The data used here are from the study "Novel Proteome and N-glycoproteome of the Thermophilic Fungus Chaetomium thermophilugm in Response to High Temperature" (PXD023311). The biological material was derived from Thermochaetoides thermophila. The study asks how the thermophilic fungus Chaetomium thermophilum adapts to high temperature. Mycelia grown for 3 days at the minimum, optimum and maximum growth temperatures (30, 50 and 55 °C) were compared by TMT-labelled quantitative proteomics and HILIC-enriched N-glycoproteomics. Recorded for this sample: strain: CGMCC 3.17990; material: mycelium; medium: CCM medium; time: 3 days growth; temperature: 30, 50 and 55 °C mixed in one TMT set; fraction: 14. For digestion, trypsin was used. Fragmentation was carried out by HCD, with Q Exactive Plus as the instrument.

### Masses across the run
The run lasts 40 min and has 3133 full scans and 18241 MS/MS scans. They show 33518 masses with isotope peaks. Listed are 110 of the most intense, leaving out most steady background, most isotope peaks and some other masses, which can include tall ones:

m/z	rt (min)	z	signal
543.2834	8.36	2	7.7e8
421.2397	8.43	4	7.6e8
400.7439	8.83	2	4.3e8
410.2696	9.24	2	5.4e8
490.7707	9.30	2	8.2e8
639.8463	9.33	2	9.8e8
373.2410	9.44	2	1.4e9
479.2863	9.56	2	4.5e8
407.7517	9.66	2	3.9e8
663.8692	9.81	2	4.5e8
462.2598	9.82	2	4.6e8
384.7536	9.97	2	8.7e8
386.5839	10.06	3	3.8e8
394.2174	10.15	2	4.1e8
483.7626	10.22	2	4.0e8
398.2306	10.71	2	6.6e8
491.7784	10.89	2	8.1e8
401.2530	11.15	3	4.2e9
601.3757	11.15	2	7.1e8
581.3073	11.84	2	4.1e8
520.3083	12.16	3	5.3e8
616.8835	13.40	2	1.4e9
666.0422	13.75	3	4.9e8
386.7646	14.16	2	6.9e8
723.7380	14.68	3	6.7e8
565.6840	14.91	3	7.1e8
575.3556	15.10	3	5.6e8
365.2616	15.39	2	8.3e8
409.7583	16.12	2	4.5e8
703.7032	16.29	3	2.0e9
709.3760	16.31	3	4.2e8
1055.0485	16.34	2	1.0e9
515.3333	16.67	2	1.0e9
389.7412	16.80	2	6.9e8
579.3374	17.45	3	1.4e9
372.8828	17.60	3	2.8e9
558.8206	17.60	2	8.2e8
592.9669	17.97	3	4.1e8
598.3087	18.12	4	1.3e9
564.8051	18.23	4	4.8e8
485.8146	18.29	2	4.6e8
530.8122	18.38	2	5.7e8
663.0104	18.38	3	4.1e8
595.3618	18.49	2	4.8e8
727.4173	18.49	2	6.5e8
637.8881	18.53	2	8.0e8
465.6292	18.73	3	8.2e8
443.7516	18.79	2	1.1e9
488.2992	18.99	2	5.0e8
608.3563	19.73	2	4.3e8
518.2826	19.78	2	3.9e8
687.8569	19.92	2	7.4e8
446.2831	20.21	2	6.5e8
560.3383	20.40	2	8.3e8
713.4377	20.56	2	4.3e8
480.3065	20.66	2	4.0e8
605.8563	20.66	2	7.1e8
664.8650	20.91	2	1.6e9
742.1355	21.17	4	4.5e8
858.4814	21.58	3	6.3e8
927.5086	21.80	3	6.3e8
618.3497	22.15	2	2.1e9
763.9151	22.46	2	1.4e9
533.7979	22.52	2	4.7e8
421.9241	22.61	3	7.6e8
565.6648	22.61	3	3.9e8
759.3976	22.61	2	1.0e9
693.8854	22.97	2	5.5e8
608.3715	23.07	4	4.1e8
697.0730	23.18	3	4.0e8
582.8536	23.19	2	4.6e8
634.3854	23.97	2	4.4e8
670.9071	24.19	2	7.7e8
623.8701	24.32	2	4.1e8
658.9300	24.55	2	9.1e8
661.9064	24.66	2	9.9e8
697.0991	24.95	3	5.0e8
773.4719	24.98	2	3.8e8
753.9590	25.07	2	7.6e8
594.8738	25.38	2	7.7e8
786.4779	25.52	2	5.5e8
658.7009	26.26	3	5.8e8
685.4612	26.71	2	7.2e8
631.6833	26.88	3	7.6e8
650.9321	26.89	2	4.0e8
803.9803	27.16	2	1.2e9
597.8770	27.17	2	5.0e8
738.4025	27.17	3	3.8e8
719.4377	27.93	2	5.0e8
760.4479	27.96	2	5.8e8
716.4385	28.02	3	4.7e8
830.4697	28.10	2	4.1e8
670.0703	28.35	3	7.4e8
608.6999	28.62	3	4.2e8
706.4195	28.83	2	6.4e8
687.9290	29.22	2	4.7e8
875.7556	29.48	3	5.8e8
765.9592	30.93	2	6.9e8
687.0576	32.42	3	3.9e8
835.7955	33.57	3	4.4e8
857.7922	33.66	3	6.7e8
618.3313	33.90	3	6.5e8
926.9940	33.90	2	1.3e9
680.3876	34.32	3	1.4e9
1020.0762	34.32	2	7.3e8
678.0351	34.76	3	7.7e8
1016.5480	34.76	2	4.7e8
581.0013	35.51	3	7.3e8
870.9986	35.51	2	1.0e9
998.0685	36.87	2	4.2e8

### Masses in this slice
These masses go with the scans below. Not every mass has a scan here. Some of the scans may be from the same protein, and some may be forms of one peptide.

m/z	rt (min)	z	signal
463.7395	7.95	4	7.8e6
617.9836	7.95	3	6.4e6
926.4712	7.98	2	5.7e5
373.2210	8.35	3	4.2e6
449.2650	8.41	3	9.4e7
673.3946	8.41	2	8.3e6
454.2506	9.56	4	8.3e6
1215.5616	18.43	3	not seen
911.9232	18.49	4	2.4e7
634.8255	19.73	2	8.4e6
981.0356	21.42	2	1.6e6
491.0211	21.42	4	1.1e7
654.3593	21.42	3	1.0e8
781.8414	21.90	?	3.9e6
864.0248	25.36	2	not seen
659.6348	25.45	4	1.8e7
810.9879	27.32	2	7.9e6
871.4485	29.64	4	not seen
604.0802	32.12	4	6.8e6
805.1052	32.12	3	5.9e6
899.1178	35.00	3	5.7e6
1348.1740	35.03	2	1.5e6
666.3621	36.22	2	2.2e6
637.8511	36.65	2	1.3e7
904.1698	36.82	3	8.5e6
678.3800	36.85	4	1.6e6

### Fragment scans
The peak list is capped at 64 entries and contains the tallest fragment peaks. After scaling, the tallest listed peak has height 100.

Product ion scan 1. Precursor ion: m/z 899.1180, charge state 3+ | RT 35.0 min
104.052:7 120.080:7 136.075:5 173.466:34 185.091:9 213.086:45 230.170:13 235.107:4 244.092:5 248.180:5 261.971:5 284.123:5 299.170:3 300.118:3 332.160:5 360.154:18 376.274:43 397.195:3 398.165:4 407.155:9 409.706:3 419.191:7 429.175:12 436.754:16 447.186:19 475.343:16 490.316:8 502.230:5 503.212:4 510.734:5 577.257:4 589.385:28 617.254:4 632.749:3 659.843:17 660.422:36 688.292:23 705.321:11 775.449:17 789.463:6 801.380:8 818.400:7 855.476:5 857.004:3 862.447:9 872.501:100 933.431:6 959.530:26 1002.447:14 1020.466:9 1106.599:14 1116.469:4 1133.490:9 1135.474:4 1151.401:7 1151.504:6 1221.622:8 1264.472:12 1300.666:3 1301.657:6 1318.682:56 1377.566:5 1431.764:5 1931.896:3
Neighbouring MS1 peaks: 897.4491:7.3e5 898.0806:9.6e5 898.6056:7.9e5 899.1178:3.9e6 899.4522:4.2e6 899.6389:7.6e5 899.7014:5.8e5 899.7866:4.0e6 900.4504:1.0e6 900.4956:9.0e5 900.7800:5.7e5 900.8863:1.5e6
Hits:
* QDYLNALDSMIIPDFSPDANVK[TMT6plex]	0.99
Source protein: peptidylprolyl isomerase (CTHT_0030680, G0S447, Chaetomium thermophilum)
Annotation: y(6) = 872.501, y(10) = 1318.682, internal PD = 213.086, y(1) = 376.274, y(4) = 660.422, y(3) = 589.385, y(7) = 959.530, b(6)-NH3 = 688.292, internal LDSM = 447.186, internal PDF = 360.154, y(10)^2+ = 659.843, y(5) = 775.449, y(6)^2+ = 436.754, y(2) = 475.343, y(8) = 1106.599, b(9)-H2O = 1002.447, cleaved tag = 230.170, b(6) = 705.321, b(3) = 407.155, internal SP = 185.091, b(10)-H2O = 1133.490, b(9) = 1020.466, y(9) = 1221.622, b(7)-NH3 = 801.380, immonium F = 120.080, b(7) = 818.400, immonium M = 104.052, b(10) = 1151.504, b(8) = 933.431, y(10)-NH3 = 1301.657, b(2) = 244.092, internal SMI = 332.160, y(6)-NH3 = 855.476, b(4)-H2O = 502.230, y(11) = 1431.764, internal PDA = 284.123, immonium Y = 136.075, internal FS = 235.107, b(5)-NH3 = 617.254, b(4)-NH3 = 503.212, internal PDAN = 398.165, internal LNA = 299.170, internal SPD = 300.118, y(10)-H2O = 1300.666

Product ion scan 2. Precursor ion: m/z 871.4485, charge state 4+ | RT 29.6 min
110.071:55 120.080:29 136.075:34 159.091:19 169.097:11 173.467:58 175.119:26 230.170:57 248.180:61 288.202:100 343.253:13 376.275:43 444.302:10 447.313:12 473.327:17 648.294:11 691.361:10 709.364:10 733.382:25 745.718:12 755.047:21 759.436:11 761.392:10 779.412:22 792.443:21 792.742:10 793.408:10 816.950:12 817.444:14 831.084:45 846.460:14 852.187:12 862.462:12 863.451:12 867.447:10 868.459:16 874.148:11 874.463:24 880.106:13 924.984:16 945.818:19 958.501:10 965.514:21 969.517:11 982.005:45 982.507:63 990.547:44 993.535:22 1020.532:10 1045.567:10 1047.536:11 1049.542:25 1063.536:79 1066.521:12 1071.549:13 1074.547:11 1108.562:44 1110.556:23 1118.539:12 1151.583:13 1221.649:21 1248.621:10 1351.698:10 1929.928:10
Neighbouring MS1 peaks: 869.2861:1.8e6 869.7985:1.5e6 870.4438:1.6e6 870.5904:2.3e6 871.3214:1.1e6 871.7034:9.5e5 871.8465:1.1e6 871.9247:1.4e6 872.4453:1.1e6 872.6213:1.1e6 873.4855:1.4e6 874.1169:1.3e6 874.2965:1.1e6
Hits:
* [TMT6plex]-LTPVEFEK[TMT6plex]DDDTNYHIDFITAASNLR	0.99
Source protein: peptidylprolyl isomerase (CTHT_0030680, G0S447, Chaetomium thermophilum)
Annotation: y(2) = 288.202, b(14)^2+ = 1063.536, b(13)^2+ isotope = 982.507, cleaved tag = 230.170, immonium H = 110.071, b(17)^3+ = 831.084, b(13)^2+ = 982.005, immonium Y = 136.075, immonium F = 120.080, y(1) = 175.119, b(11)^2+ = 874.463, b(15)^3+ = 755.047, b(12)^2+ = 924.984, b(10)^2+ isotope = 817.444, b(18)^3+ = 880.106, b(1) = 343.253, b(10)^2+ = 816.950, b(9)^2+ = 759.436, b(2) = 444.302, b(7) = 1045.567, b(16)^3+ = 792.742

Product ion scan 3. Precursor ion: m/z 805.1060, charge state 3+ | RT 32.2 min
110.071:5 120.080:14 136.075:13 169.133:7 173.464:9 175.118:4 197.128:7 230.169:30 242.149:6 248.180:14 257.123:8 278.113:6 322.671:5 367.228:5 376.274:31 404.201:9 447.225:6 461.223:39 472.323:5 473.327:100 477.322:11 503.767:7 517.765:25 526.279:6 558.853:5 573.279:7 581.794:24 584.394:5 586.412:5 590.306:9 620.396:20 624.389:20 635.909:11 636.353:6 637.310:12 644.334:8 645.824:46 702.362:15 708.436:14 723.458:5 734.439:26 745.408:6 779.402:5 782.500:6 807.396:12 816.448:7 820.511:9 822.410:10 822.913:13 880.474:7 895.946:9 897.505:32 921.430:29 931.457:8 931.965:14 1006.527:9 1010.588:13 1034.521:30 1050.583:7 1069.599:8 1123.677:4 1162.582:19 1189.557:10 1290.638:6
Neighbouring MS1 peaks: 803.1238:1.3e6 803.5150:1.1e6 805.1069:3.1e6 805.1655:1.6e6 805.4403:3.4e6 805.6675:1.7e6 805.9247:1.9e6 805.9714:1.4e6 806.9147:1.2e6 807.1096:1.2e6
Hits:
* [TMT6plex]-HYNYNIQQLLYNFPK[TMT6plex]	0.99
Source protein: peptidylprolyl isomerase (CTHT_0030680, G0S447, Chaetomium thermophilum)
Annotation: y(2) = 473.327, b(8)^2+ = 645.824, b(5)^2+ = 461.223, y(5) = 897.505, y(1) = 376.274, b(6) = 1034.521, cleaved tag = 230.169, y(4) = 734.439, b(6)^2+ = 517.765, b(7)^2+ = 581.794, y(3) = 620.396, b(7) = 1162.582, b(9)^2+ = 702.362, immonium F = 120.080, y(6) = 1010.588, immonium Y = 136.075, b(4) = 807.396, b(8)-NH3^2+ = 637.310, b(4)^2+ = 404.201, a(6) = 1006.527, b(3) = 644.334, internal QQ = 257.123, y(5)-NH3 = 880.474, b(7)-NH3^2+ = 573.279, internal YN = 278.113, internal IQ = 242.149, b(8) = 1290.638, a(4) = 779.402, immonium H = 110.071, b(1) = 367.228, b(3)^2+ = 322.671, y(7) = 1123.677

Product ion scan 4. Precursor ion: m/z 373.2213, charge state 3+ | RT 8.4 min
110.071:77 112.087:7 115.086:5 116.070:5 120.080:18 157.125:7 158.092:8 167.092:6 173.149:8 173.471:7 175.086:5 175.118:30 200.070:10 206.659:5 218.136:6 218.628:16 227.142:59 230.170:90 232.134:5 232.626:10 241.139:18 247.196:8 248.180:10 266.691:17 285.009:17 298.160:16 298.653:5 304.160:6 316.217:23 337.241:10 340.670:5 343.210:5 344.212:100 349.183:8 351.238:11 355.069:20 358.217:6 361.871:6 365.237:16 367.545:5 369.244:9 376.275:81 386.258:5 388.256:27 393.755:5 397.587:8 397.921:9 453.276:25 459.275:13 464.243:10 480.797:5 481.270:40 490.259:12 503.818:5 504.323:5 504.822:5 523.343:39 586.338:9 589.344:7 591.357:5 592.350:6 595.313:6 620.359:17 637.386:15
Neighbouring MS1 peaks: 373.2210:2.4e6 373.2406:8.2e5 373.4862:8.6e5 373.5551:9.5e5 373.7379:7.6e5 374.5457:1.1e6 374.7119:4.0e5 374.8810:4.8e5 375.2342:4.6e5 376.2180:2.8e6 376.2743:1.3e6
Hits:
* [TMT6plex]-RELSEVR	0.30
* [TMT6plex]-RLESVER	0.25
Annotation, assuming the first: cleaved tag = 230.170, y(1) = 175.118, y(4) = 490.259, y(1)-NH3 = 158.092, immonium R-NH3 = 112.087, b(4)^2+ = 358.217, precursor-NH3^3+ = 367.545

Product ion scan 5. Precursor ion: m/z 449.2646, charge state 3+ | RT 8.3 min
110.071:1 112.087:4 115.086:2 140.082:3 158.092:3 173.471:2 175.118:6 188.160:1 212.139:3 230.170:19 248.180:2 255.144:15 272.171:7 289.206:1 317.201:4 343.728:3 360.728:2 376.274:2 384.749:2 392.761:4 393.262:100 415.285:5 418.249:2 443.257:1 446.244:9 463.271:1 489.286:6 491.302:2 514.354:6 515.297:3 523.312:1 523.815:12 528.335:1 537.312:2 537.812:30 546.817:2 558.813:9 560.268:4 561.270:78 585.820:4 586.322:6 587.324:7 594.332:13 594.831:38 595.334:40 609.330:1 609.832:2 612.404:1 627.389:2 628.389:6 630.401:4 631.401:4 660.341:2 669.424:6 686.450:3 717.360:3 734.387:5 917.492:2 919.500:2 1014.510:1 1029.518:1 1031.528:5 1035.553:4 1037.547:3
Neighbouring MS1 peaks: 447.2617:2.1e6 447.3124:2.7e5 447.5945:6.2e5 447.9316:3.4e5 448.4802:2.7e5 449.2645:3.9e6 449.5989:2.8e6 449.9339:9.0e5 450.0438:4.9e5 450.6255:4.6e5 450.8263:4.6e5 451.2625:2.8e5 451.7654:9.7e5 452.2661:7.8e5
Hits:
* [TMT6plex]-SEDVGK[TMT6plex]PR	0.99
Source protein: peptidylprolyl isomerase (CTHT_0030680, G0S447, Chaetomium thermophilum)
Annotation: y(5)^2+ = 393.262, b(3) = 561.270, b(6)^2+ = 537.812, cleaved tag = 230.170, y(2)-NH3 = 255.144, b(2) = 446.244, y(2) = 272.171, y(1) = 175.118, y(4)-NH3 = 669.424, internal VGK[TMT6plex] = 514.354, internal GK[TMT6plex] = 415.285, immonium R-NH3 = 112.087, b(1) = 317.201, y(4)^2+ = 343.728, b(5) = 717.360, y(7)^2+ = 515.297, y(1)-NH3 = 158.092, y(4) = 686.450, a(2) = 418.249, b(4) = 660.341, y(5)-NH3^2+ = 384.749, y(3)-NH3 = 612.404, precursor-H2O^3+ = 443.257, a(1) = 289.206

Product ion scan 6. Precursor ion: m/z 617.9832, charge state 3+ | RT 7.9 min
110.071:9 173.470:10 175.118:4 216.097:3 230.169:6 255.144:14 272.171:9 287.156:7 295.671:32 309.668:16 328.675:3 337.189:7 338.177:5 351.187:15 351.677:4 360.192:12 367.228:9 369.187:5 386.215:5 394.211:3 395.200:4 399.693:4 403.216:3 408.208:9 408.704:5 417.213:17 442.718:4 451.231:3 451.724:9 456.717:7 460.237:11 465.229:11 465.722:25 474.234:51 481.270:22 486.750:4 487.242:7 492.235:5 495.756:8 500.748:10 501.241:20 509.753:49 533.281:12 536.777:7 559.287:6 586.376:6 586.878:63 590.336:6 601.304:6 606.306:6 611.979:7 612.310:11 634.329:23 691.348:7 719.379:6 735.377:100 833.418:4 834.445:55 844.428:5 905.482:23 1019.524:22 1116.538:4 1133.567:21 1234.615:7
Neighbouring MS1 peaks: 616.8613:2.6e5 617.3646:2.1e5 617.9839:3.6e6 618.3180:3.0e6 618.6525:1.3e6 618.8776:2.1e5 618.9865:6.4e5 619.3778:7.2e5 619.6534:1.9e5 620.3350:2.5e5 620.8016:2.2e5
Hits:
* [TMT6plex]-HNHTNNAVTTFNPR	0.99
Source protein: Putative heat shock protein (CTHT_0021290, G0S8C8, Chaetomium thermophilum)
Annotation: y(6) = 735.377, y(7) = 834.445, b(6)^2+ = 474.234, b(7)^2+ = 509.753, b(6)-NH3^2+ = 465.722, y(5) = 634.329, y(8) = 905.482, y(9) = 1019.524, b(2) = 481.270, y(10) = 1133.567, b(7)-NH3^2+ = 501.241, b(5)^2+ = 417.213, b(3)^2+ = 309.668, b(4)-H2O^2+ = 351.187, y(2)-NH3 = 255.144, b(4)^2+ = 360.192, y(4) = 533.281, b(6)-H2O^2+ = 465.229, precursor-NH3^3+ = 612.310, b(7)-H2O^2+ = 500.748, y(2) = 272.171, b(5)-H2O^2+ = 408.208, immonium H = 110.071, b(1) = 367.228, y(11) = 1234.615, precursor-H2O^3+ = 611.979, cleaved tag = 230.169, b(3)-NH3 = 601.304, b(8)^2+ = 559.287, b(4) = 719.379, a(3) = 590.336, y(3)-NH3 = 369.187, y(3) = 386.215, b(5)-NH3^2+ = 408.704, b(5) = 833.418, y(10)-NH3 = 1116.538, b(4)-NH3^2+ = 351.677, y(1) = 175.118, internal TN = 216.097

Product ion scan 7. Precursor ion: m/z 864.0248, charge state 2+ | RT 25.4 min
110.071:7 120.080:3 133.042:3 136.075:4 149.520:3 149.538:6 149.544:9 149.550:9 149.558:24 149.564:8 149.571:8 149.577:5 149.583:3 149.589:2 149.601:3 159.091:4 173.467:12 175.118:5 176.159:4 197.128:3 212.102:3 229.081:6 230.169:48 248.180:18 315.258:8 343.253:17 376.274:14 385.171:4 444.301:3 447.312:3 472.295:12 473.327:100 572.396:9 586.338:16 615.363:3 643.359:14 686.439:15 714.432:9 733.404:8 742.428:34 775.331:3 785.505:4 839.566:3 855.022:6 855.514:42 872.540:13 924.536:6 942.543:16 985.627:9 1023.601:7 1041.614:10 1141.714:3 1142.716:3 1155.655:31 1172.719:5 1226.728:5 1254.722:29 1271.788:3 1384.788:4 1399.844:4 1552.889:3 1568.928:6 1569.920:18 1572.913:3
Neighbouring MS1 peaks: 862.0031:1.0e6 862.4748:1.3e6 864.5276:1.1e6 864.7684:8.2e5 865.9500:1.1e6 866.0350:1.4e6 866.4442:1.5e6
Hits:
* [TMT6plex]-LENGVLSVNVPK[TMT6plex]	0.99
Source protein: Putative heat shock protein (CTHT_0021290, G0S8C8, Chaetomium thermophilum)
Annotation: y(2) = 473.327, cleaved tag = 230.169, b(6) = 855.514, b(5) = 742.428, b(9) = 1155.655, b(10) = 1254.722, b(1) = 343.253, b(7) = 942.543, b(3) = 586.338, y(4) = 686.439, y(1) = 376.274, b(4) = 643.359, y(6) = 872.540, b(2) = 472.295, b(8) = 1041.614, y(7) = 985.627, a(5) = 714.432, y(3) = 572.396, a(1) = 315.258, b(8)-H2O = 1023.601, precursor-H2O^2+ = 855.022, b(7)-H2O = 924.536, a(10) = 1226.728, y(5) = 785.505, y(11) = 1384.788, y(9) isotope = 1142.716, internal VP = 197.128, a(2) = 444.301, a(4) = 615.363, y(9) = 1141.714

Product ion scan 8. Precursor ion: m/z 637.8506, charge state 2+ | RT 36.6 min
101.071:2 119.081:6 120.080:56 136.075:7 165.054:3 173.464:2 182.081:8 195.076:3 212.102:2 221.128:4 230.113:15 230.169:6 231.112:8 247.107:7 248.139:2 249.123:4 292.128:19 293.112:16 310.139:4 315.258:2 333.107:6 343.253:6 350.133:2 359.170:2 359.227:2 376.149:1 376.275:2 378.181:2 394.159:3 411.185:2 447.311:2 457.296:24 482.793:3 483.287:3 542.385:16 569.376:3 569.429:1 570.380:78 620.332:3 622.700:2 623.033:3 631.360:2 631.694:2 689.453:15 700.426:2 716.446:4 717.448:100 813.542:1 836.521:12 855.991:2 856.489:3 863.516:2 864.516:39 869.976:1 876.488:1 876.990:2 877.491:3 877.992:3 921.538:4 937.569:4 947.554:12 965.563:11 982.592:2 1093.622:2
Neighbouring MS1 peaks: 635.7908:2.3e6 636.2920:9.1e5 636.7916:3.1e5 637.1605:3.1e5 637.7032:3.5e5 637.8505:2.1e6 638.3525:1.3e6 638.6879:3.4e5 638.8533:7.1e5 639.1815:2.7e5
Hits:
* [TMT6plex]-LNLFFTQY	0.99
Source protein: Uncharacterized protein (CTHT_0013550, G0S1G8, Chaetomium thermophilum)
Annotation: b(4) = 717.448, b(3) = 570.380, immonium F = 120.080, b(5) = 864.516, b(2) = 457.296, y(2)-H2O = 292.128, y(2)-NH3 = 293.112, a(3) = 542.385, internal TQ = 230.113, a(4) = 689.453, a(5) = 836.521, b(6)-H2O = 947.554, b(6) = 965.563, y(1) = 182.081, internal FT-H2O = 231.112, immonium Y = 136.075, b(1) = 343.253, cleaved tag = 230.169, y(2) = 310.139, internal FT = 249.123, internal FT-CO = 221.128, a(6) = 937.569, y(3)-NH3 = 394.159, internal TQ-H2O = 212.102, a(1) = 315.258, b(4)-NH3 = 700.426, y(3) = 411.185, b(7) = 1093.622, immonium Q = 101.071

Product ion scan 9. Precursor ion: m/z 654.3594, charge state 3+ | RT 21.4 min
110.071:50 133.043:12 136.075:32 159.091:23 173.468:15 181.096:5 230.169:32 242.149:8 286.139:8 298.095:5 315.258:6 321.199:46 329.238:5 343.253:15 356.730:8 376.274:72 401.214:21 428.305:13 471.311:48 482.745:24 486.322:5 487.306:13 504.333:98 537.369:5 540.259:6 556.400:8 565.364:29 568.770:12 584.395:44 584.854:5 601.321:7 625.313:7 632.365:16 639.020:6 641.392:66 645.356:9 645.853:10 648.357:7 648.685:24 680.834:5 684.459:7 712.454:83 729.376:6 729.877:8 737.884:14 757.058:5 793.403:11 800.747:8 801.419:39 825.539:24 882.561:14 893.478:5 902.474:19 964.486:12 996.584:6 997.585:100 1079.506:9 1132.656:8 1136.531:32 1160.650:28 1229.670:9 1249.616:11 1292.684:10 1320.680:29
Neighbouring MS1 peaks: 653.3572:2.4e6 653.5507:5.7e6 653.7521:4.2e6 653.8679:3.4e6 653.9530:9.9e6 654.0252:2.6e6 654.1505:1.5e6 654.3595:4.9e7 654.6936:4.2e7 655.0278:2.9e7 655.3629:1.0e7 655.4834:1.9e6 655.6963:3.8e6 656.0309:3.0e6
Hits:
* [TMT6plex]-LQIQIGDYC[Carbamidomethyl]HQK[TMT6plex]	0.99
Source protein: peptidylprolyl isomerase (CTHT_0030680, G0S447, Chaetomium thermophilum)
Annotation: b(7) = 997.585, y(2) = 504.333, b(4) = 712.454, y(1) = 376.274, y(3) = 641.392, immonium H = 110.071, b(2) = 471.311, y(3)^2+ = 321.199, b(3) = 584.395, y(4) = 801.419, immonium Y = 136.075, cleaved tag = 230.169, y(7) = 1136.531, b(9) = 1320.680, b(8) = 1160.650, y(5)^2+ = 482.745, b(5) = 825.539, precursor-NH3^3+ = 648.685, y(4)^2+ = 401.214, b(1) = 343.253, b(6) = 882.561, y(2)-NH3 = 487.306, y(5) = 964.486, y(7)^2+ = 568.770, immonium C(cam) = 133.043, y(8) = 1249.616, b(11)^2+ = 793.403, a(9) = 1292.684, y(6) = 1079.506, a(3) = 556.400, b(10)^2+ isotope = 729.877, internal QI = 242.149, a(8) = 1132.656, internal IGD = 286.139, precursor-H2O^3+ = 648.357, y(8)^2+ = 625.313, a(4) = 684.459, b(10)^2+ = 729.376, y(6)^2+ = 540.259, a(1) = 315.258, internal C[Carbamidomethyl]H = 298.095, y(2)-H2O = 486.322, y(9)-NH3^2+ = 680.834

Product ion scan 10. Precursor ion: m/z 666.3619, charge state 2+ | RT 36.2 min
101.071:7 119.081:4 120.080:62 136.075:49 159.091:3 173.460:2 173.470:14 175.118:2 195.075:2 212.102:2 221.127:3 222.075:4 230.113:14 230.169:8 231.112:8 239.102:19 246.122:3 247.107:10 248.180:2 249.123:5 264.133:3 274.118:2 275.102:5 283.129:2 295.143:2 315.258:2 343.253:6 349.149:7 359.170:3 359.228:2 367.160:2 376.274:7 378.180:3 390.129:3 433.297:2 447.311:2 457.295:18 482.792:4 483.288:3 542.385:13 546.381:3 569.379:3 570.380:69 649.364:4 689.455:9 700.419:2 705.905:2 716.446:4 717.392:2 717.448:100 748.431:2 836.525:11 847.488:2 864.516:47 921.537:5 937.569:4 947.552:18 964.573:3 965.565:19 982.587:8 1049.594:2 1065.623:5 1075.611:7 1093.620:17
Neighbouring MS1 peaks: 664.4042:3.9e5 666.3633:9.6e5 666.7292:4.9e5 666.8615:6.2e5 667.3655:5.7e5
Against scan 8, the neutral mass is about 57.02 Da heavier. The peaks in common include that scan's b(1), b(2), b(3), b(4), b(5), b(6) and b(7). Moved by the same mass: scan 8's y(1) to 239.102 (y(2) here), y(2) to 367.160 (y(3) here).
Hits:
* [TMT6plex]-LNLFFTQYG	0.99
Source protein: Uncharacterized protein (CTHT_0013550, G0S1G8, Chaetomium thermophilum)
Annotation: b(4) = 717.448, b(3) = 570.380, immonium F = 120.080, immonium Y = 136.075, b(5) = 864.516, b(6) = 965.565, y(2) = 239.102, b(2) = 457.295, b(6)-H2O = 947.552, b(7) = 1093.620, internal TQ = 230.113, a(3) = 542.385, a(5) = 836.525, a(4) = 689.455, cleaved tag = 230.169, internal FT-H2O = 231.112, b(7)-H2O = 1075.611, immonium Q = 101.071, y(3)-H2O = 349.149, b(1) = 343.253, a(7) = 1065.623, internal FT = 249.123, a(6) = 937.569, internal FT-CO = 221.127, a(1) = 315.258, b(4)-NH3 = 700.419, y(3) = 367.160, internal TQ-H2O = 212.102, b(5)-NH3 = 847.488, internal FF = 295.143

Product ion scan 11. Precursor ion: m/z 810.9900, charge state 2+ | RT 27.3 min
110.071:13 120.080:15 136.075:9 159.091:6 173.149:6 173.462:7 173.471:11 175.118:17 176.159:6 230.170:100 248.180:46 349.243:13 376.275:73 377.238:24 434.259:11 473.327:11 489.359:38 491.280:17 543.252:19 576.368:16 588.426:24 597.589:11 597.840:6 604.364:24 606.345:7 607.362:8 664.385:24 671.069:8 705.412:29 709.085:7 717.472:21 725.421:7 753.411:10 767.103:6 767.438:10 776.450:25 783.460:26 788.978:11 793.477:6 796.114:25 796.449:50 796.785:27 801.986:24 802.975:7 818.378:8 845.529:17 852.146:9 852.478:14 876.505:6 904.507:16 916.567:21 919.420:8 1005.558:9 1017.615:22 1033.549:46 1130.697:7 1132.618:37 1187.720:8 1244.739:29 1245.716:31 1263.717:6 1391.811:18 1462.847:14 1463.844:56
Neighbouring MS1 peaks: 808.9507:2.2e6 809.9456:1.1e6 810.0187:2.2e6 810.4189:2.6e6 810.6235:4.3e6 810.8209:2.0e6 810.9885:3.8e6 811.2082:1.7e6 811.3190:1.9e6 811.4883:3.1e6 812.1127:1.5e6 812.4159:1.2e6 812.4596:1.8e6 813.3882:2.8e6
Hits:
* [TMT6plex]-FGGLTAQEVLK[TMT6plex]	0.99
Source protein: peptidylprolyl isomerase (CTHT_0030680, G0S447, Chaetomium thermophilum)
Annotation: cleaved tag = 230.170, y(1) = 376.275, b(8) = 1033.549, y(2) = 489.359, b(9) = 1132.618, y(10) = 1244.739, b(5) = 705.412, b(6) = 776.450, precursor-H2O^2+ = 801.986, y(3) = 588.426, b(4) = 604.364, b(1) = 377.238, y(7) = 1017.615, y(6) = 916.567, y(4) = 717.472, y(5) = 845.529, b(3) = 491.280, b(7) = 904.507, a(4) = 576.368, immonium F = 120.080, a(1) = 349.243, b(2) = 434.259, a(8) = 1005.558, y(9) = 1187.720, y(8) = 1130.697

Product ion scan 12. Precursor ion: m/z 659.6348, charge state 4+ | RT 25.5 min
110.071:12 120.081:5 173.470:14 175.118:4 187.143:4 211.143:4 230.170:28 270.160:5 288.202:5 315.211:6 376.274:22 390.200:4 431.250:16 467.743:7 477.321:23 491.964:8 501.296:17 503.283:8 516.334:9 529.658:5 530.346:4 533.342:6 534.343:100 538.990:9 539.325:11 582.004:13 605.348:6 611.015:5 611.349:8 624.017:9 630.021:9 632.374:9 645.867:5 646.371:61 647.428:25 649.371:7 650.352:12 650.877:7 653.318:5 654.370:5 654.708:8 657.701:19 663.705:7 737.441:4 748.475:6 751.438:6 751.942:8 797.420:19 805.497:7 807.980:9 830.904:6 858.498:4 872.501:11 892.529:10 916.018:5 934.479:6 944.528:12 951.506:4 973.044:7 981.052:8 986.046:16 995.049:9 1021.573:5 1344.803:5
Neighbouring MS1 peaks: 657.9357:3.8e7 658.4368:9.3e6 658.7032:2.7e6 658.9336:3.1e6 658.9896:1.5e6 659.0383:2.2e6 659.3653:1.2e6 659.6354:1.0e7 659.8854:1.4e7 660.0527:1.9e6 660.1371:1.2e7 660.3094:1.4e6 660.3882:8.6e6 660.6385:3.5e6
Hits:
* [TMT6plex]-C[Carbamidomethyl]IFFHK[TMT6plex]PLLESGTLGTK[TMT6plex]	0.99
Source protein: peptidylprolyl isomerase (CTHT_0030680, G0S447, Chaetomium thermophilum)
Annotation: y(3) = 534.343, b(6)^2+ = 646.371, cleaved tag = 230.170, y(4) = 647.428, y(2) = 477.321, y(1) = 376.274, b(4) = 797.420, b(8)^3+ = 501.296, b(6)^3+ = 431.250, b(13)-H2O^2+ = 986.046, b(10)^3+ = 582.004, b(3) = 650.352, b(12)^2+ = 944.528, immonium H = 110.071, b(10)^2+ = 872.501, b(9)^3+ isotope = 539.325, y(7) = 892.529, b(12)^3+ = 630.021, b(9)^2+ = 807.980, b(13)^2+ = 995.049, y(3)-H2O = 516.334, b(9)^3+ = 538.990, b(11)^3+ isotope = 611.349, b(8)^2+ isotope = 751.942, b(2) = 503.283, b(5)^2+ = 467.743, b(13)^3+ = 663.705, y(6) = 805.497, y(5) = 748.475, b(5) = 934.479, b(8)^2+ = 751.438, y(4)-H2O^2+ = 315.211, b(11)^3+ = 611.015, immonium F = 120.081, y(8) = 1021.573, b(11)^2+ = 916.018, internal PL = 211.143, b(1) = 390.200

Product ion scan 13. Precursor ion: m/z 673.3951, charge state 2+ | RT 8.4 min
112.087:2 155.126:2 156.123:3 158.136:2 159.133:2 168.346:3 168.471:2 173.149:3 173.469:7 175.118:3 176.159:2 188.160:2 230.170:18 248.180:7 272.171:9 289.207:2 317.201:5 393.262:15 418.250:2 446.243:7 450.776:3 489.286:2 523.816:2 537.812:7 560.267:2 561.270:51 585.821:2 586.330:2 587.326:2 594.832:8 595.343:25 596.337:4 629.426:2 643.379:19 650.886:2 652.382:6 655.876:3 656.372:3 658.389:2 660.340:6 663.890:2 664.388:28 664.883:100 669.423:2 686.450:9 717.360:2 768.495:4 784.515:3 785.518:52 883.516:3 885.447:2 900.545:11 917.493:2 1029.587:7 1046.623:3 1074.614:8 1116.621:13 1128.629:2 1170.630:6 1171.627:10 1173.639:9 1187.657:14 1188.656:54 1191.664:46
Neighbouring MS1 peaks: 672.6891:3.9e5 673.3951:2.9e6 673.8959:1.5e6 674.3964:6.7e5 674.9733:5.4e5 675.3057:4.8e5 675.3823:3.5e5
The same neutral mass as scan 5, in a different charge state and at about the same time. Recurring here: scan 5's b(3), b(4), b(5), b(6)^2+, y(1), y(2), y(4) and y(5)^2+.
Hits:
* [TMT6plex]-SEDVGK[TMT6plex]PR	0.99
Source protein: peptidylprolyl isomerase (CTHT_0030680, G0S447, Chaetomium thermophilum)
Annotation: precursor-NH3^2+ = 664.883, y(5) = 785.518, b(3) = 561.270, precursor-H2O^2+ = 664.388, cleaved tag = 230.170, y(5)^2+ = 393.262, y(6) = 900.545, y(2) = 272.171, y(4) = 686.450, b(6) = 1074.614, y(7) = 1029.587, b(2) = 446.243, b(6)^2+ = 537.812, b(4) = 660.340, b(1) = 317.201, y(5)-NH3 = 768.495, y(6)^2+ = 450.776, y(1) = 175.118, y(6)-NH3 = 883.516, a(6) = 1046.623, y(4)-NH3 = 669.423, b(5) = 717.360, y(3) = 629.426, immonium R-NH3 = 112.087, a(2) = 418.250, a(1) = 289.207

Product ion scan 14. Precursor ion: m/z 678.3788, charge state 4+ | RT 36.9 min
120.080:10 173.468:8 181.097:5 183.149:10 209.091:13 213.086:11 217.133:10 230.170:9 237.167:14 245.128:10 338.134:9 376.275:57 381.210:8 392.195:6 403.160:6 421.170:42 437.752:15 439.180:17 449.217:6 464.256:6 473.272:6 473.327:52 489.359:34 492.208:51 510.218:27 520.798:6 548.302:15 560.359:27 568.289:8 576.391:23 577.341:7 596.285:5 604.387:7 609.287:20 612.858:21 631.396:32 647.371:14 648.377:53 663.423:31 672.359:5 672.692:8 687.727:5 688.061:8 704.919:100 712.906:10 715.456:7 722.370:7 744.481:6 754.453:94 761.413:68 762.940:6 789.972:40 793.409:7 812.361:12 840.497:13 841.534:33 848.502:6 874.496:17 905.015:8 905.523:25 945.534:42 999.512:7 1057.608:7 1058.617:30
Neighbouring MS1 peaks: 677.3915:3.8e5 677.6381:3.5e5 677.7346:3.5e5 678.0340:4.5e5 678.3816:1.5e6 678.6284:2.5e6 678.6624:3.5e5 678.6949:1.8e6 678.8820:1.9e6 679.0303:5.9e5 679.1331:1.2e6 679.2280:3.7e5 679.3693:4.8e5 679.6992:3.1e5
Hits:
* [TMT6plex]-NGFVNLALPFFGFSEPIASPK[TMT6plex]	0.99
Source protein: peptidylprolyl isomerase (CTHT_0030680, G0S447, Chaetomium thermophilum)
Annotation: b(5) = 761.413, y(1) = 376.275, y(2) = 473.327, b(7) = 945.534, internal GFSE = 421.170, y(6) = 841.534, y(4) = 631.396, b(8) = 1058.617, y(3) = 560.359, b(6) = 874.496, b(3) = 548.302, y(2)^2+ = 237.167, b(4) = 647.371, immonium F = 120.080, cleaved tag = 230.170, y(8) = 1057.608, y(5) = 744.481, y(8)-NH3^2+ = 520.798, internal PFFG = 449.217, internal PFF = 392.195, internal PFFGF = 596.285

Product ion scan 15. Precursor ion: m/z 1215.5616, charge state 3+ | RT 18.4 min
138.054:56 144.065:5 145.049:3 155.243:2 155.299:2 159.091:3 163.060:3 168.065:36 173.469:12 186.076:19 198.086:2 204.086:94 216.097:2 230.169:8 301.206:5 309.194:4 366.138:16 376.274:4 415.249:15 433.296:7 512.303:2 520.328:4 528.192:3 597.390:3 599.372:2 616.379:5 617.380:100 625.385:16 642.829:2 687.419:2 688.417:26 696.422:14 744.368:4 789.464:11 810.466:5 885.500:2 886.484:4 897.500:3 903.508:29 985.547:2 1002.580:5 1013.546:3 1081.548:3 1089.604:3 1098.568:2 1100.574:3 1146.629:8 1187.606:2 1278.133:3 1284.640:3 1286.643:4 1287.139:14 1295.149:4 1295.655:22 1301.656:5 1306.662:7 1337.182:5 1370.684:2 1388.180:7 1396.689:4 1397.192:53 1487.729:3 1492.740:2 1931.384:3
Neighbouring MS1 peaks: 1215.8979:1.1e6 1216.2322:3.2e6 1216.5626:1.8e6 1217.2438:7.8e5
Hits:
* [TMT6plex]-ANPIANSSNWC[Carbamidomethyl]GSVNTAPSGK[TMT6plex], carrying an N-glycan of composition HexNAc2Hex4 (+1054.370 Da) at an undetermined site	0.90
Source protein: Uncharacterized protein (CTHT_0046820, G0S9R2, Chaetomium thermophilum)
Annotation: y(4) = 617.380, HexNAc = 204.086, HexNAc fragment = 138.054, Y1^2+ = 1397.192, HexNAc-2H2O = 168.065, y(7) = 903.508, y(5) = 688.417, Y0^2+ = 1295.655, HexNAc-H2O = 186.076, b(4) = 625.385, HexHexNAc = 366.138, b(2) = 415.249, b(5) = 696.422, y(6) = 789.464, cleaved tag = 230.169, y(10) = 1146.629, y(11) = 1306.662, y(2) = 433.296, b(6) = 810.466, HexNAc fragment = 144.065, y(8) = 1002.580, b(1) = 301.206, y(3) = 520.328, y(4)^2+ = 309.194, y(7)-NH3 = 886.484, y(1) = 376.274, a(4) = 597.390, y(9) = 1089.604, immonium W = 159.091, b(10) = 1284.640, b(7) = 897.500, Hex2HexNAc = 528.192, b(9)-NH3 = 1081.548, y(7)-H2O = 885.500, b(9) = 1098.568, y(12) = 1492.740, y(8)-NH3 = 985.547, internal NT = 216.097, b(3) = 512.303, internal NT-H2O = 198.086, y(4)-H2O = 599.372

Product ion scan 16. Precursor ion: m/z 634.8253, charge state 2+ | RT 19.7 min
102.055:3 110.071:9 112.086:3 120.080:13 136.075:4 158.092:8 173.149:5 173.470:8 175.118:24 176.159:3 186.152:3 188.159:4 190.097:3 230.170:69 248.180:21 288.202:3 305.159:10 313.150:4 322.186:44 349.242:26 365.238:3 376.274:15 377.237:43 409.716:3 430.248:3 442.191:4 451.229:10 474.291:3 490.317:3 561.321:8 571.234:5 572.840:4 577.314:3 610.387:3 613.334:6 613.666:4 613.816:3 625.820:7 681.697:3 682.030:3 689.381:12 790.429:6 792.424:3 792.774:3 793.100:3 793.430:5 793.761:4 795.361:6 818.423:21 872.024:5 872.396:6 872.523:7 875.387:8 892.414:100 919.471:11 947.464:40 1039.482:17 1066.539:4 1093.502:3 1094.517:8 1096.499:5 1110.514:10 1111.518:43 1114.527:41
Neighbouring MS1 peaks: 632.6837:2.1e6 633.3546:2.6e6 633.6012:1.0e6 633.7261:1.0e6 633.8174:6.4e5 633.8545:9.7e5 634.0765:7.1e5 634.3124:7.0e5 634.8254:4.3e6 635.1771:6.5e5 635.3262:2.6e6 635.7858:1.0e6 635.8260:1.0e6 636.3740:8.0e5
Hits:
* [TMT6plex]-FPSQEEFR	0.99
Source protein: 2-methoxy-6-polyprenyl-1,4-benzoquinol methylase, mitochondrial (COQ5, G0S8V1, Chaetomium thermophilum)
Annotation: y(7) = 892.414, cleaved tag = 230.170, y(2) = 322.186, b(1) = 377.237, b(6) = 947.464, a(1) = 349.242, y(1) = 175.118, b(5) = 818.423, immonium F = 120.080, b(4) = 689.381, a(6) = 919.471, y(3) = 451.229, y(2)-NH3 = 305.159, b(3) = 561.321, y(7)-NH3 = 875.387, y(1)-NH3 = 158.092, precursor-H2O^2+ = 625.820, y(6) = 795.361, a(5) = 790.429, internal PSQEE = 571.234, internal PSQE = 442.191, internal PSQ = 313.150, immonium E = 102.055, b(2) = 474.291, immonium R-NH3 = 112.086

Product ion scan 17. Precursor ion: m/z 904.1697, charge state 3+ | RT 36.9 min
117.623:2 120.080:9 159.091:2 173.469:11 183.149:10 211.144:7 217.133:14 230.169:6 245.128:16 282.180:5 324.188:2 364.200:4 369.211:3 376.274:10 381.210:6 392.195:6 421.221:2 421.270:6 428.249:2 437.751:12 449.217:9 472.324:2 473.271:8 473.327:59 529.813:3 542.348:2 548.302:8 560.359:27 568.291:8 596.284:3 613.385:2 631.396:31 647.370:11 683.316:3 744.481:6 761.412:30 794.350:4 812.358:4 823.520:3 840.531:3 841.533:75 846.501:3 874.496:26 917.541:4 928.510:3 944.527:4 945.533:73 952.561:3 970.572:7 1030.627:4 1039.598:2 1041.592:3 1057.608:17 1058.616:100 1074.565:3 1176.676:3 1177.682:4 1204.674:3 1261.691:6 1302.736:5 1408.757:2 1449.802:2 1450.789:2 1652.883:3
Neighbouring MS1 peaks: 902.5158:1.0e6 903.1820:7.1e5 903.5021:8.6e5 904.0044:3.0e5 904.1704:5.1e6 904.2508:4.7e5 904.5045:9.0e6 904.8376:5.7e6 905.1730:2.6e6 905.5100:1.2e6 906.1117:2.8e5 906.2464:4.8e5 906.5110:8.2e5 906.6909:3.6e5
The same neutral mass as scan 14, in a different charge state and at about the same time. Shared peaks include scan 14's b(8), y(1), y(2), y(3), y(4), y(5), y(6) and y(8).
Hits:
* [TMT6plex]-NGFVNLALPFFGFSEPIASPK[TMT6plex]	0.99
Source protein: peptidylprolyl isomerase (CTHT_0030680, G0S447, Chaetomium thermophilum)
Annotation: b(8) = 1058.616, y(6) = 841.533, b(7) = 945.533, y(2) = 473.327, y(4) = 631.396, b(5) = 761.412, y(3) = 560.359, b(6) = 874.496, y(8) = 1057.608, internal PF = 245.128, internal PF-CO = 217.133, b(4) = 647.370, y(1) = 376.274, internal LP-CO = 183.149, internal PFFG = 449.217, immonium F = 120.080, b(3) = 548.302, internal LP = 211.144, y(7) = 970.572, y(6)^2+ = 421.270, cleaved tag = 230.169, y(10) = 1261.691, internal PFF = 392.195, y(5) = 744.481, b(10) = 1302.736, internal ALP = 282.180, a(7) = 917.541, a(8) = 1030.627, internal PIAS = 369.211, a(6) = 846.501, y(7)-H2O = 952.561, b(7)-NH3 = 928.510, y(13) = 1652.883, b(8)-NH3 = 1041.592, internal PFFGF = 596.284, y(6)-H2O = 823.520, internal PFFGFS = 683.316, y(9) = 1204.674, y(3)-H2O = 542.348, y(8)-H2O = 1039.598, b(11) = 1449.802, y(11) = 1408.757, y(4)-H2O = 613.385

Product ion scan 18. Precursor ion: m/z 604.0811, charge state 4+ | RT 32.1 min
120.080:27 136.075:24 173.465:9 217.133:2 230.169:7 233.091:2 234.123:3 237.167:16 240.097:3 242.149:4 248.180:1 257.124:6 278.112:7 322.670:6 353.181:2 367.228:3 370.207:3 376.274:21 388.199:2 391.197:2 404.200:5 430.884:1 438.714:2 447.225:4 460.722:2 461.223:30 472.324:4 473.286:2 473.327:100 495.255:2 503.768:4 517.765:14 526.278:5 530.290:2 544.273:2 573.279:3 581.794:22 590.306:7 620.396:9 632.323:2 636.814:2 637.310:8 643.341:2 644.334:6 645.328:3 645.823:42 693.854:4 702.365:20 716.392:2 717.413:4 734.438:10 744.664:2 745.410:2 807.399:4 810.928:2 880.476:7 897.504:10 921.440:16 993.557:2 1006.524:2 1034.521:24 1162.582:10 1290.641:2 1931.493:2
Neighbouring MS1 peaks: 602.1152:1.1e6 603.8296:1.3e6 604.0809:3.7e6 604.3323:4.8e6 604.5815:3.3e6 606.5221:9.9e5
The same neutral mass as scan 3, at another charge and at about the same time. The peaks in common include scan 3's b(8), b(8)^2+, b(9)^2+, y(1), y(2), y(3), y(4) and y(5).
Hits:
* [TMT6plex]-HYNYNIQQLLYNFPK[TMT6plex]	0.99
Source protein: peptidylprolyl isomerase (CTHT_0030680, G0S447, Chaetomium thermophilum)
Annotation: y(2) = 473.327, b(8)^2+ = 645.823, b(5)^2+ = 461.223, immonium F = 120.080, immonium Y = 136.075, b(6) = 1034.521, b(7)^2+ = 581.794, y(1) = 376.274, b(9)^2+ = 702.365, y(2)^2+ = 237.167, b(5) = 921.440, b(6)^2+ = 517.765, b(7) = 1162.582, y(4) = 734.438, y(5) = 897.504, y(3) = 620.396, b(8)-NH3^2+ = 637.310, cleaved tag = 230.169, y(5)-NH3 = 880.476, internal YN = 278.112, b(3) = 644.334, b(3)^2+ = 322.670, internal QQ = 257.124, b(4)^2+ = 404.200, b(9)-NH3^2+ = 693.854, b(4) = 807.399, internal IQ = 242.149, y(4)-NH3 = 717.413, b(7)-NH3^2+ = 573.279, internal IQQ = 370.207, b(1) = 367.228, b(2) = 530.290, b(8) = 1290.641, a(6) = 1006.524, internal YNI = 391.197, y(6)-NH3 = 993.557, b(8)-H2O^2+ = 636.814

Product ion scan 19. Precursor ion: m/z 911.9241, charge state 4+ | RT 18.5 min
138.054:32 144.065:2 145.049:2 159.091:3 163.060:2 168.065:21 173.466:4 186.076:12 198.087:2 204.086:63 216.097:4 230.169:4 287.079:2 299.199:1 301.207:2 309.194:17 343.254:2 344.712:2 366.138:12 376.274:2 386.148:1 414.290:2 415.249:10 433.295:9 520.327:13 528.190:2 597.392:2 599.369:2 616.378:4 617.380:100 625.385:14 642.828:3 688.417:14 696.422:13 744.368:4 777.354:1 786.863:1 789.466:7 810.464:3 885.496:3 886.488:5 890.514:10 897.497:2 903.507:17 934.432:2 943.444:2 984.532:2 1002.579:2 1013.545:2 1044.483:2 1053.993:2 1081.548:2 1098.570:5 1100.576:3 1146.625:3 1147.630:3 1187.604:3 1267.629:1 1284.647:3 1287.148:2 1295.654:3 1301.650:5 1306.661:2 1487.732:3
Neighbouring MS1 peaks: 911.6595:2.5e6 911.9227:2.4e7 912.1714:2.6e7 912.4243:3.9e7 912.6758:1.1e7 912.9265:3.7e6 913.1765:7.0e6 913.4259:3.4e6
Hits: none found

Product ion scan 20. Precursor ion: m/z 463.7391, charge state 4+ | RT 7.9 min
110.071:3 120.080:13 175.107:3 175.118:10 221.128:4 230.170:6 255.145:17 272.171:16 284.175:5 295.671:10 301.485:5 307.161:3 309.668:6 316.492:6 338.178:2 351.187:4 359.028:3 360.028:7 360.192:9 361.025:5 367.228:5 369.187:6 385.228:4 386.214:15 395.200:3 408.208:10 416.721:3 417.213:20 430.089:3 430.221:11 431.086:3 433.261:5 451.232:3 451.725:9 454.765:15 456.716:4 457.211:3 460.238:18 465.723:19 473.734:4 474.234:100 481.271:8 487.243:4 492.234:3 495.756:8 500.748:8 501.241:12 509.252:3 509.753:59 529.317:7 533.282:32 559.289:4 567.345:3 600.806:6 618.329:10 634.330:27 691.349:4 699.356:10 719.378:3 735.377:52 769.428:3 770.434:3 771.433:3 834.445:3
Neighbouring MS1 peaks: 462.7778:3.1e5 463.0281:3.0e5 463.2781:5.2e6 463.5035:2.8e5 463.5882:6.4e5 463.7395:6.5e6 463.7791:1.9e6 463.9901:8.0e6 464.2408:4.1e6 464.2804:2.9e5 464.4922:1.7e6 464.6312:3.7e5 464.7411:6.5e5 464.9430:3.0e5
Same neutral mass as scan 6, at another charge and at about the same time. Shared peaks include scan 6's b(8)^2+, y(1), y(2), y(3), y(4), y(5), y(6) and y(7).
Hits:
* [TMT6plex]-HNHTNNAVTTFNPR	0.99
Source protein: Putative heat shock protein (CTHT_0021290, G0S8C8, Chaetomium thermophilum)
Annotation: b(6)^2+ = 474.234, b(7)^2+ = 509.753, y(6) = 735.377, y(4) = 533.282, y(5) = 634.330, b(5)^2+ = 417.213, b(6)-NH3^2+ = 465.723, y(2)-NH3 = 255.145, y(2) = 272.171, y(3) = 386.214, immonium F = 120.080, b(7)-NH3^2+ = 501.241, b(3) = 618.329, b(5)-H2O^2+ = 408.208, y(1) = 175.118, b(4)^2+ = 360.192, b(2) = 481.271, b(7)-H2O^2+ = 500.748, y(3)-NH3 = 369.187, b(6)^3+ = 316.492, cleaved tag = 230.170, b(3)^2+ = 309.668, b(9)-H2O^2+ = 600.806, b(1) = 367.228, b(4)-H2O^2+ = 351.187, b(8)^2+ = 559.289, b(4) = 719.378, immonium H = 110.071, y(7) = 834.445

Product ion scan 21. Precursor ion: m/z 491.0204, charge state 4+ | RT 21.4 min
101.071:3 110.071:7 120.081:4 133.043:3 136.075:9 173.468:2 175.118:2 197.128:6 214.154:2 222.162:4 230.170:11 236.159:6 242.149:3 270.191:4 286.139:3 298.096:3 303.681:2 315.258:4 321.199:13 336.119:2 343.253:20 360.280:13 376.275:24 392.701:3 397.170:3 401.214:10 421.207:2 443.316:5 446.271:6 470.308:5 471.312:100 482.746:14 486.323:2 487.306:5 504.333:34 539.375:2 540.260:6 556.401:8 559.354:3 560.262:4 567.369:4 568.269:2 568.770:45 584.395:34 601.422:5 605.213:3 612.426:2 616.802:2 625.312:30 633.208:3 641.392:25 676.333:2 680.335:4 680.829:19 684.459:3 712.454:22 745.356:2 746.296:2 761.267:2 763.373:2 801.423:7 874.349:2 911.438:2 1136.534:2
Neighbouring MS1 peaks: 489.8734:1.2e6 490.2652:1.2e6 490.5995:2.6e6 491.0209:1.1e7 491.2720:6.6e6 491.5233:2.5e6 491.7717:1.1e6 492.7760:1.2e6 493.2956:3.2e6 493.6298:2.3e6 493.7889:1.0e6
The same neutral mass as scan 9, in a different charge state and at about the same time. Shared peaks include that scan's y(3)^2+, y(4), y(4)^2+, y(5)^2+, y(6)^2+, y(7), y(7)^2+ and y(8)^2+.
Hits:
* [TMT6plex]-LQIQIGDYC[Carbamidomethyl]HQK[TMT6plex]	0.99
Source protein: peptidylprolyl isomerase (CTHT_0030680, G0S447, Chaetomium thermophilum)
Annotation: b(2) = 471.312, y(7)^2+ = 568.770, y(2) = 504.333, b(3) = 584.395, y(8)^2+ = 625.312, y(3) = 641.392, y(1) = 376.275, b(4) = 712.454, b(1) = 343.253, y(9)-NH3^2+ = 680.829, y(5)^2+ = 482.746, y(3)^2+ = 321.199, cleaved tag = 230.170, y(4)^2+ = 401.214, immonium Y = 136.075, a(3) = 556.401, y(4) = 801.423, immonium H = 110.071, y(6)^2+ = 540.260, y(2)-NH3 = 487.306, a(2) = 443.316, y(7)-NH3^2+ = 560.262, y(9)-H2O^2+ = 680.335, a(1) = 315.258, b(3)-NH3 = 567.369, internal IGD = 286.139, immonium Q = 101.071, internal QI = 242.149, internal C[Carbamidomethyl]H = 298.096, a(4) = 684.459, y(4)-NH3^2+ = 392.701, immonium C(cam) = 133.043, internal GDY = 336.119, y(8)-NH3^2+ = 616.802, internal QI-CO = 214.154, y(7) = 1136.534, y(2)-H2O = 486.323

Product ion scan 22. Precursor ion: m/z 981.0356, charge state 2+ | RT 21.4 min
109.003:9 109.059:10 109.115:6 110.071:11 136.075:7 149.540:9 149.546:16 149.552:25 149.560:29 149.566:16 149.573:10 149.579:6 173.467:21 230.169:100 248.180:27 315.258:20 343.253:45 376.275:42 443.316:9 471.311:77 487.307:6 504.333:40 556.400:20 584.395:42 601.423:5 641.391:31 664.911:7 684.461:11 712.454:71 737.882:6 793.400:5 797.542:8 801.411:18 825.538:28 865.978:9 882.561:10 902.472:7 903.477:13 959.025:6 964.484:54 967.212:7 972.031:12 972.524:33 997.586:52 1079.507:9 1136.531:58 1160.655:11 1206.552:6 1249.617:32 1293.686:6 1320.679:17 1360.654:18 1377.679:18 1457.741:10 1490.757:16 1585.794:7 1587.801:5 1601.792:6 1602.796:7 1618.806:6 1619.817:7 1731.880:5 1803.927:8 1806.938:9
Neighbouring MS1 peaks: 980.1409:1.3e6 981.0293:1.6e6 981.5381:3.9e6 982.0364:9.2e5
The same neutral mass as scan 9, in a different charge state and at about the same time. The peaks in common include that scan's b(11)^2+, y(1), y(2), y(3), y(5), y(6), y(7) and y(8).
Hits:
* [TMT6plex]-LQIQIGDYC[Carbamidomethyl]HQK[TMT6plex]	0.99
Source protein: peptidylprolyl isomerase (CTHT_0030680, G0S447, Chaetomium thermophilum)
Annotation: cleaved tag = 230.169, b(2) = 471.311, b(4) = 712.454, y(7) = 1136.531, y(5) = 964.484, b(7) = 997.586, b(1) = 343.253, y(1) = 376.275, b(3) = 584.395, y(2) = 504.333, precursor-NH3^2+ = 972.524, y(8) = 1249.617, y(3) = 641.391, b(5) = 825.538, a(3) = 556.400, a(1) = 315.258, y(9)-NH3 = 1360.654, y(9) = 1377.679, b(9) = 1320.679, y(10) = 1490.757, precursor-H2O^2+ = 972.031, a(4) = 684.461, b(8) = 1160.655, immonium H = 110.071, b(6) = 882.561, b(10) = 1457.741, a(2) = 443.316, y(6) = 1079.507, a(5) = 797.542, y(11) isotope = 1619.817, immonium Y = 136.075, b(11) = 1585.794, y(11)-NH3 isotope = 1602.796, y(11) = 1618.806, y(2)-NH3 = 487.307, y(11)-NH3 = 1601.792, b(11)^2+ = 793.400

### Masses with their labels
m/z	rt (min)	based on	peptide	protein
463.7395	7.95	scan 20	[TMT6plex]-HNHTNNAVTTFNPR	Putative heat shock protein (G0S8C8)
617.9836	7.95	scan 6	[TMT6plex]-HNHTNNAVTTFNPR	Putative heat shock protein (G0S8C8)
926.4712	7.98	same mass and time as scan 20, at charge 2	[TMT6plex]-HNHTNNAVTTFNPR	Putative heat shock protein (G0S8C8)
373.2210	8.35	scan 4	[TMT6plex]-RELSEVR (only a guess)	-
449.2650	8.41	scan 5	[TMT6plex]-SEDVGK[TMT6plex]PR	peptidylprolyl isomerase (G0S447)
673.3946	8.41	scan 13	[TMT6plex]-SEDVGK[TMT6plex]PR	peptidylprolyl isomerase (G0S447)
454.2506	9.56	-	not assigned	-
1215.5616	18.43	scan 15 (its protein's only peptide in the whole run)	[TMT6plex]-ANPIANSSNWC[Carbamidomethyl]GSVNTAPSGK[TMT6plex] and an N-glycan of composition HexNAc2Hex4 (+1054.370 Da), position not fixed by the fragments	Uncharacterized protein (G0S9R2) (rests on one peptide)
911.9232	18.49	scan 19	not assigned	-
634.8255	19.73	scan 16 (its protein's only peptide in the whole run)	[TMT6plex]-FPSQEEFR	COQ5 (rests on one peptide)
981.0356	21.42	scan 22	[TMT6plex]-LQIQIGDYC[Carbamidomethyl]HQK[TMT6plex]	peptidylprolyl isomerase (G0S447)
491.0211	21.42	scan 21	[TMT6plex]-LQIQIGDYC[Carbamidomethyl]HQK[TMT6plex]	peptidylprolyl isomerase (G0S447)
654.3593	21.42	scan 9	[TMT6plex]-LQIQIGDYC[Carbamidomethyl]HQK[TMT6plex]	peptidylprolyl isomerase (G0S447)
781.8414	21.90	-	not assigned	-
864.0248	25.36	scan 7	[TMT6plex]-LENGVLSVNVPK[TMT6plex]	Putative heat shock protein (G0S8C8)
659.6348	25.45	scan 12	[TMT6plex]-C[Carbamidomethyl]IFFHK[TMT6plex]PLLESGTLGTK[TMT6plex]	peptidylprolyl isomerase (G0S447)
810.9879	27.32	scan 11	[TMT6plex]-FGGLTAQEVLK[TMT6plex]	peptidylprolyl isomerase (G0S447)
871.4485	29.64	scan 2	[TMT6plex]-LTPVEFEK[TMT6plex]DDDTNYHIDFITAASNLR	peptidylprolyl isomerase (G0S447)
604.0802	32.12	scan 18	[TMT6plex]-HYNYNIQQLLYNFPK[TMT6plex]	peptidylprolyl isomerase (G0S447)
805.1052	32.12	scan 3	[TMT6plex]-HYNYNIQQLLYNFPK[TMT6plex]	peptidylprolyl isomerase (G0S447)
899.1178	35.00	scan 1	QDYLNALDSMIIPDFSPDANVK[TMT6plex]	peptidylprolyl isomerase (G0S447)
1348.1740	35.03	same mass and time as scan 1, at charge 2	QDYLNALDSMIIPDFSPDANVK[TMT6plex]	peptidylprolyl isomerase (G0S447)
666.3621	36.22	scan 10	[TMT6plex]-LNLFFTQYG	Uncharacterized protein (G0S1G8)
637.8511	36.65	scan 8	[TMT6plex]-LNLFFTQY	Uncharacterized protein (G0S1G8)
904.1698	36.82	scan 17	[TMT6plex]-NGFVNLALPFFGFSEPIASPK[TMT6plex]	peptidylprolyl isomerase (G0S447)
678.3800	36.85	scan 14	[TMT6plex]-NGFVNLALPFFGFSEPIASPK[TMT6plex]	peptidylprolyl isomerase (G0S447)

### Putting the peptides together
- Scans 1, 2, 3, 5, 9, 11, 12, 13, 14, 17, 18, 21 and 22: 8 peptides of peptidylprolyl isomerase (CTHT_0030680, G0S447, Chaetomium thermophilum). These scans cover residues 243-250, 297-308, 522-532, 710-726, 838-852, 907-928, 969-994 and 1049-1069 of its 1181 residues.
- Scans 6, 7 and 20: 2 peptides of Putative heat shock protein (CTHT_0021290, G0S8C8, Chaetomium thermophilum). These scans cover residues 56-69 and 234-245 of its 257 residues.
- Scans 8 and 10: 2 peptides of Uncharacterized protein (CTHT_0013550, G0S1G8, Chaetomium thermophilum). These scans cover residues 256-264 of its 291 residues.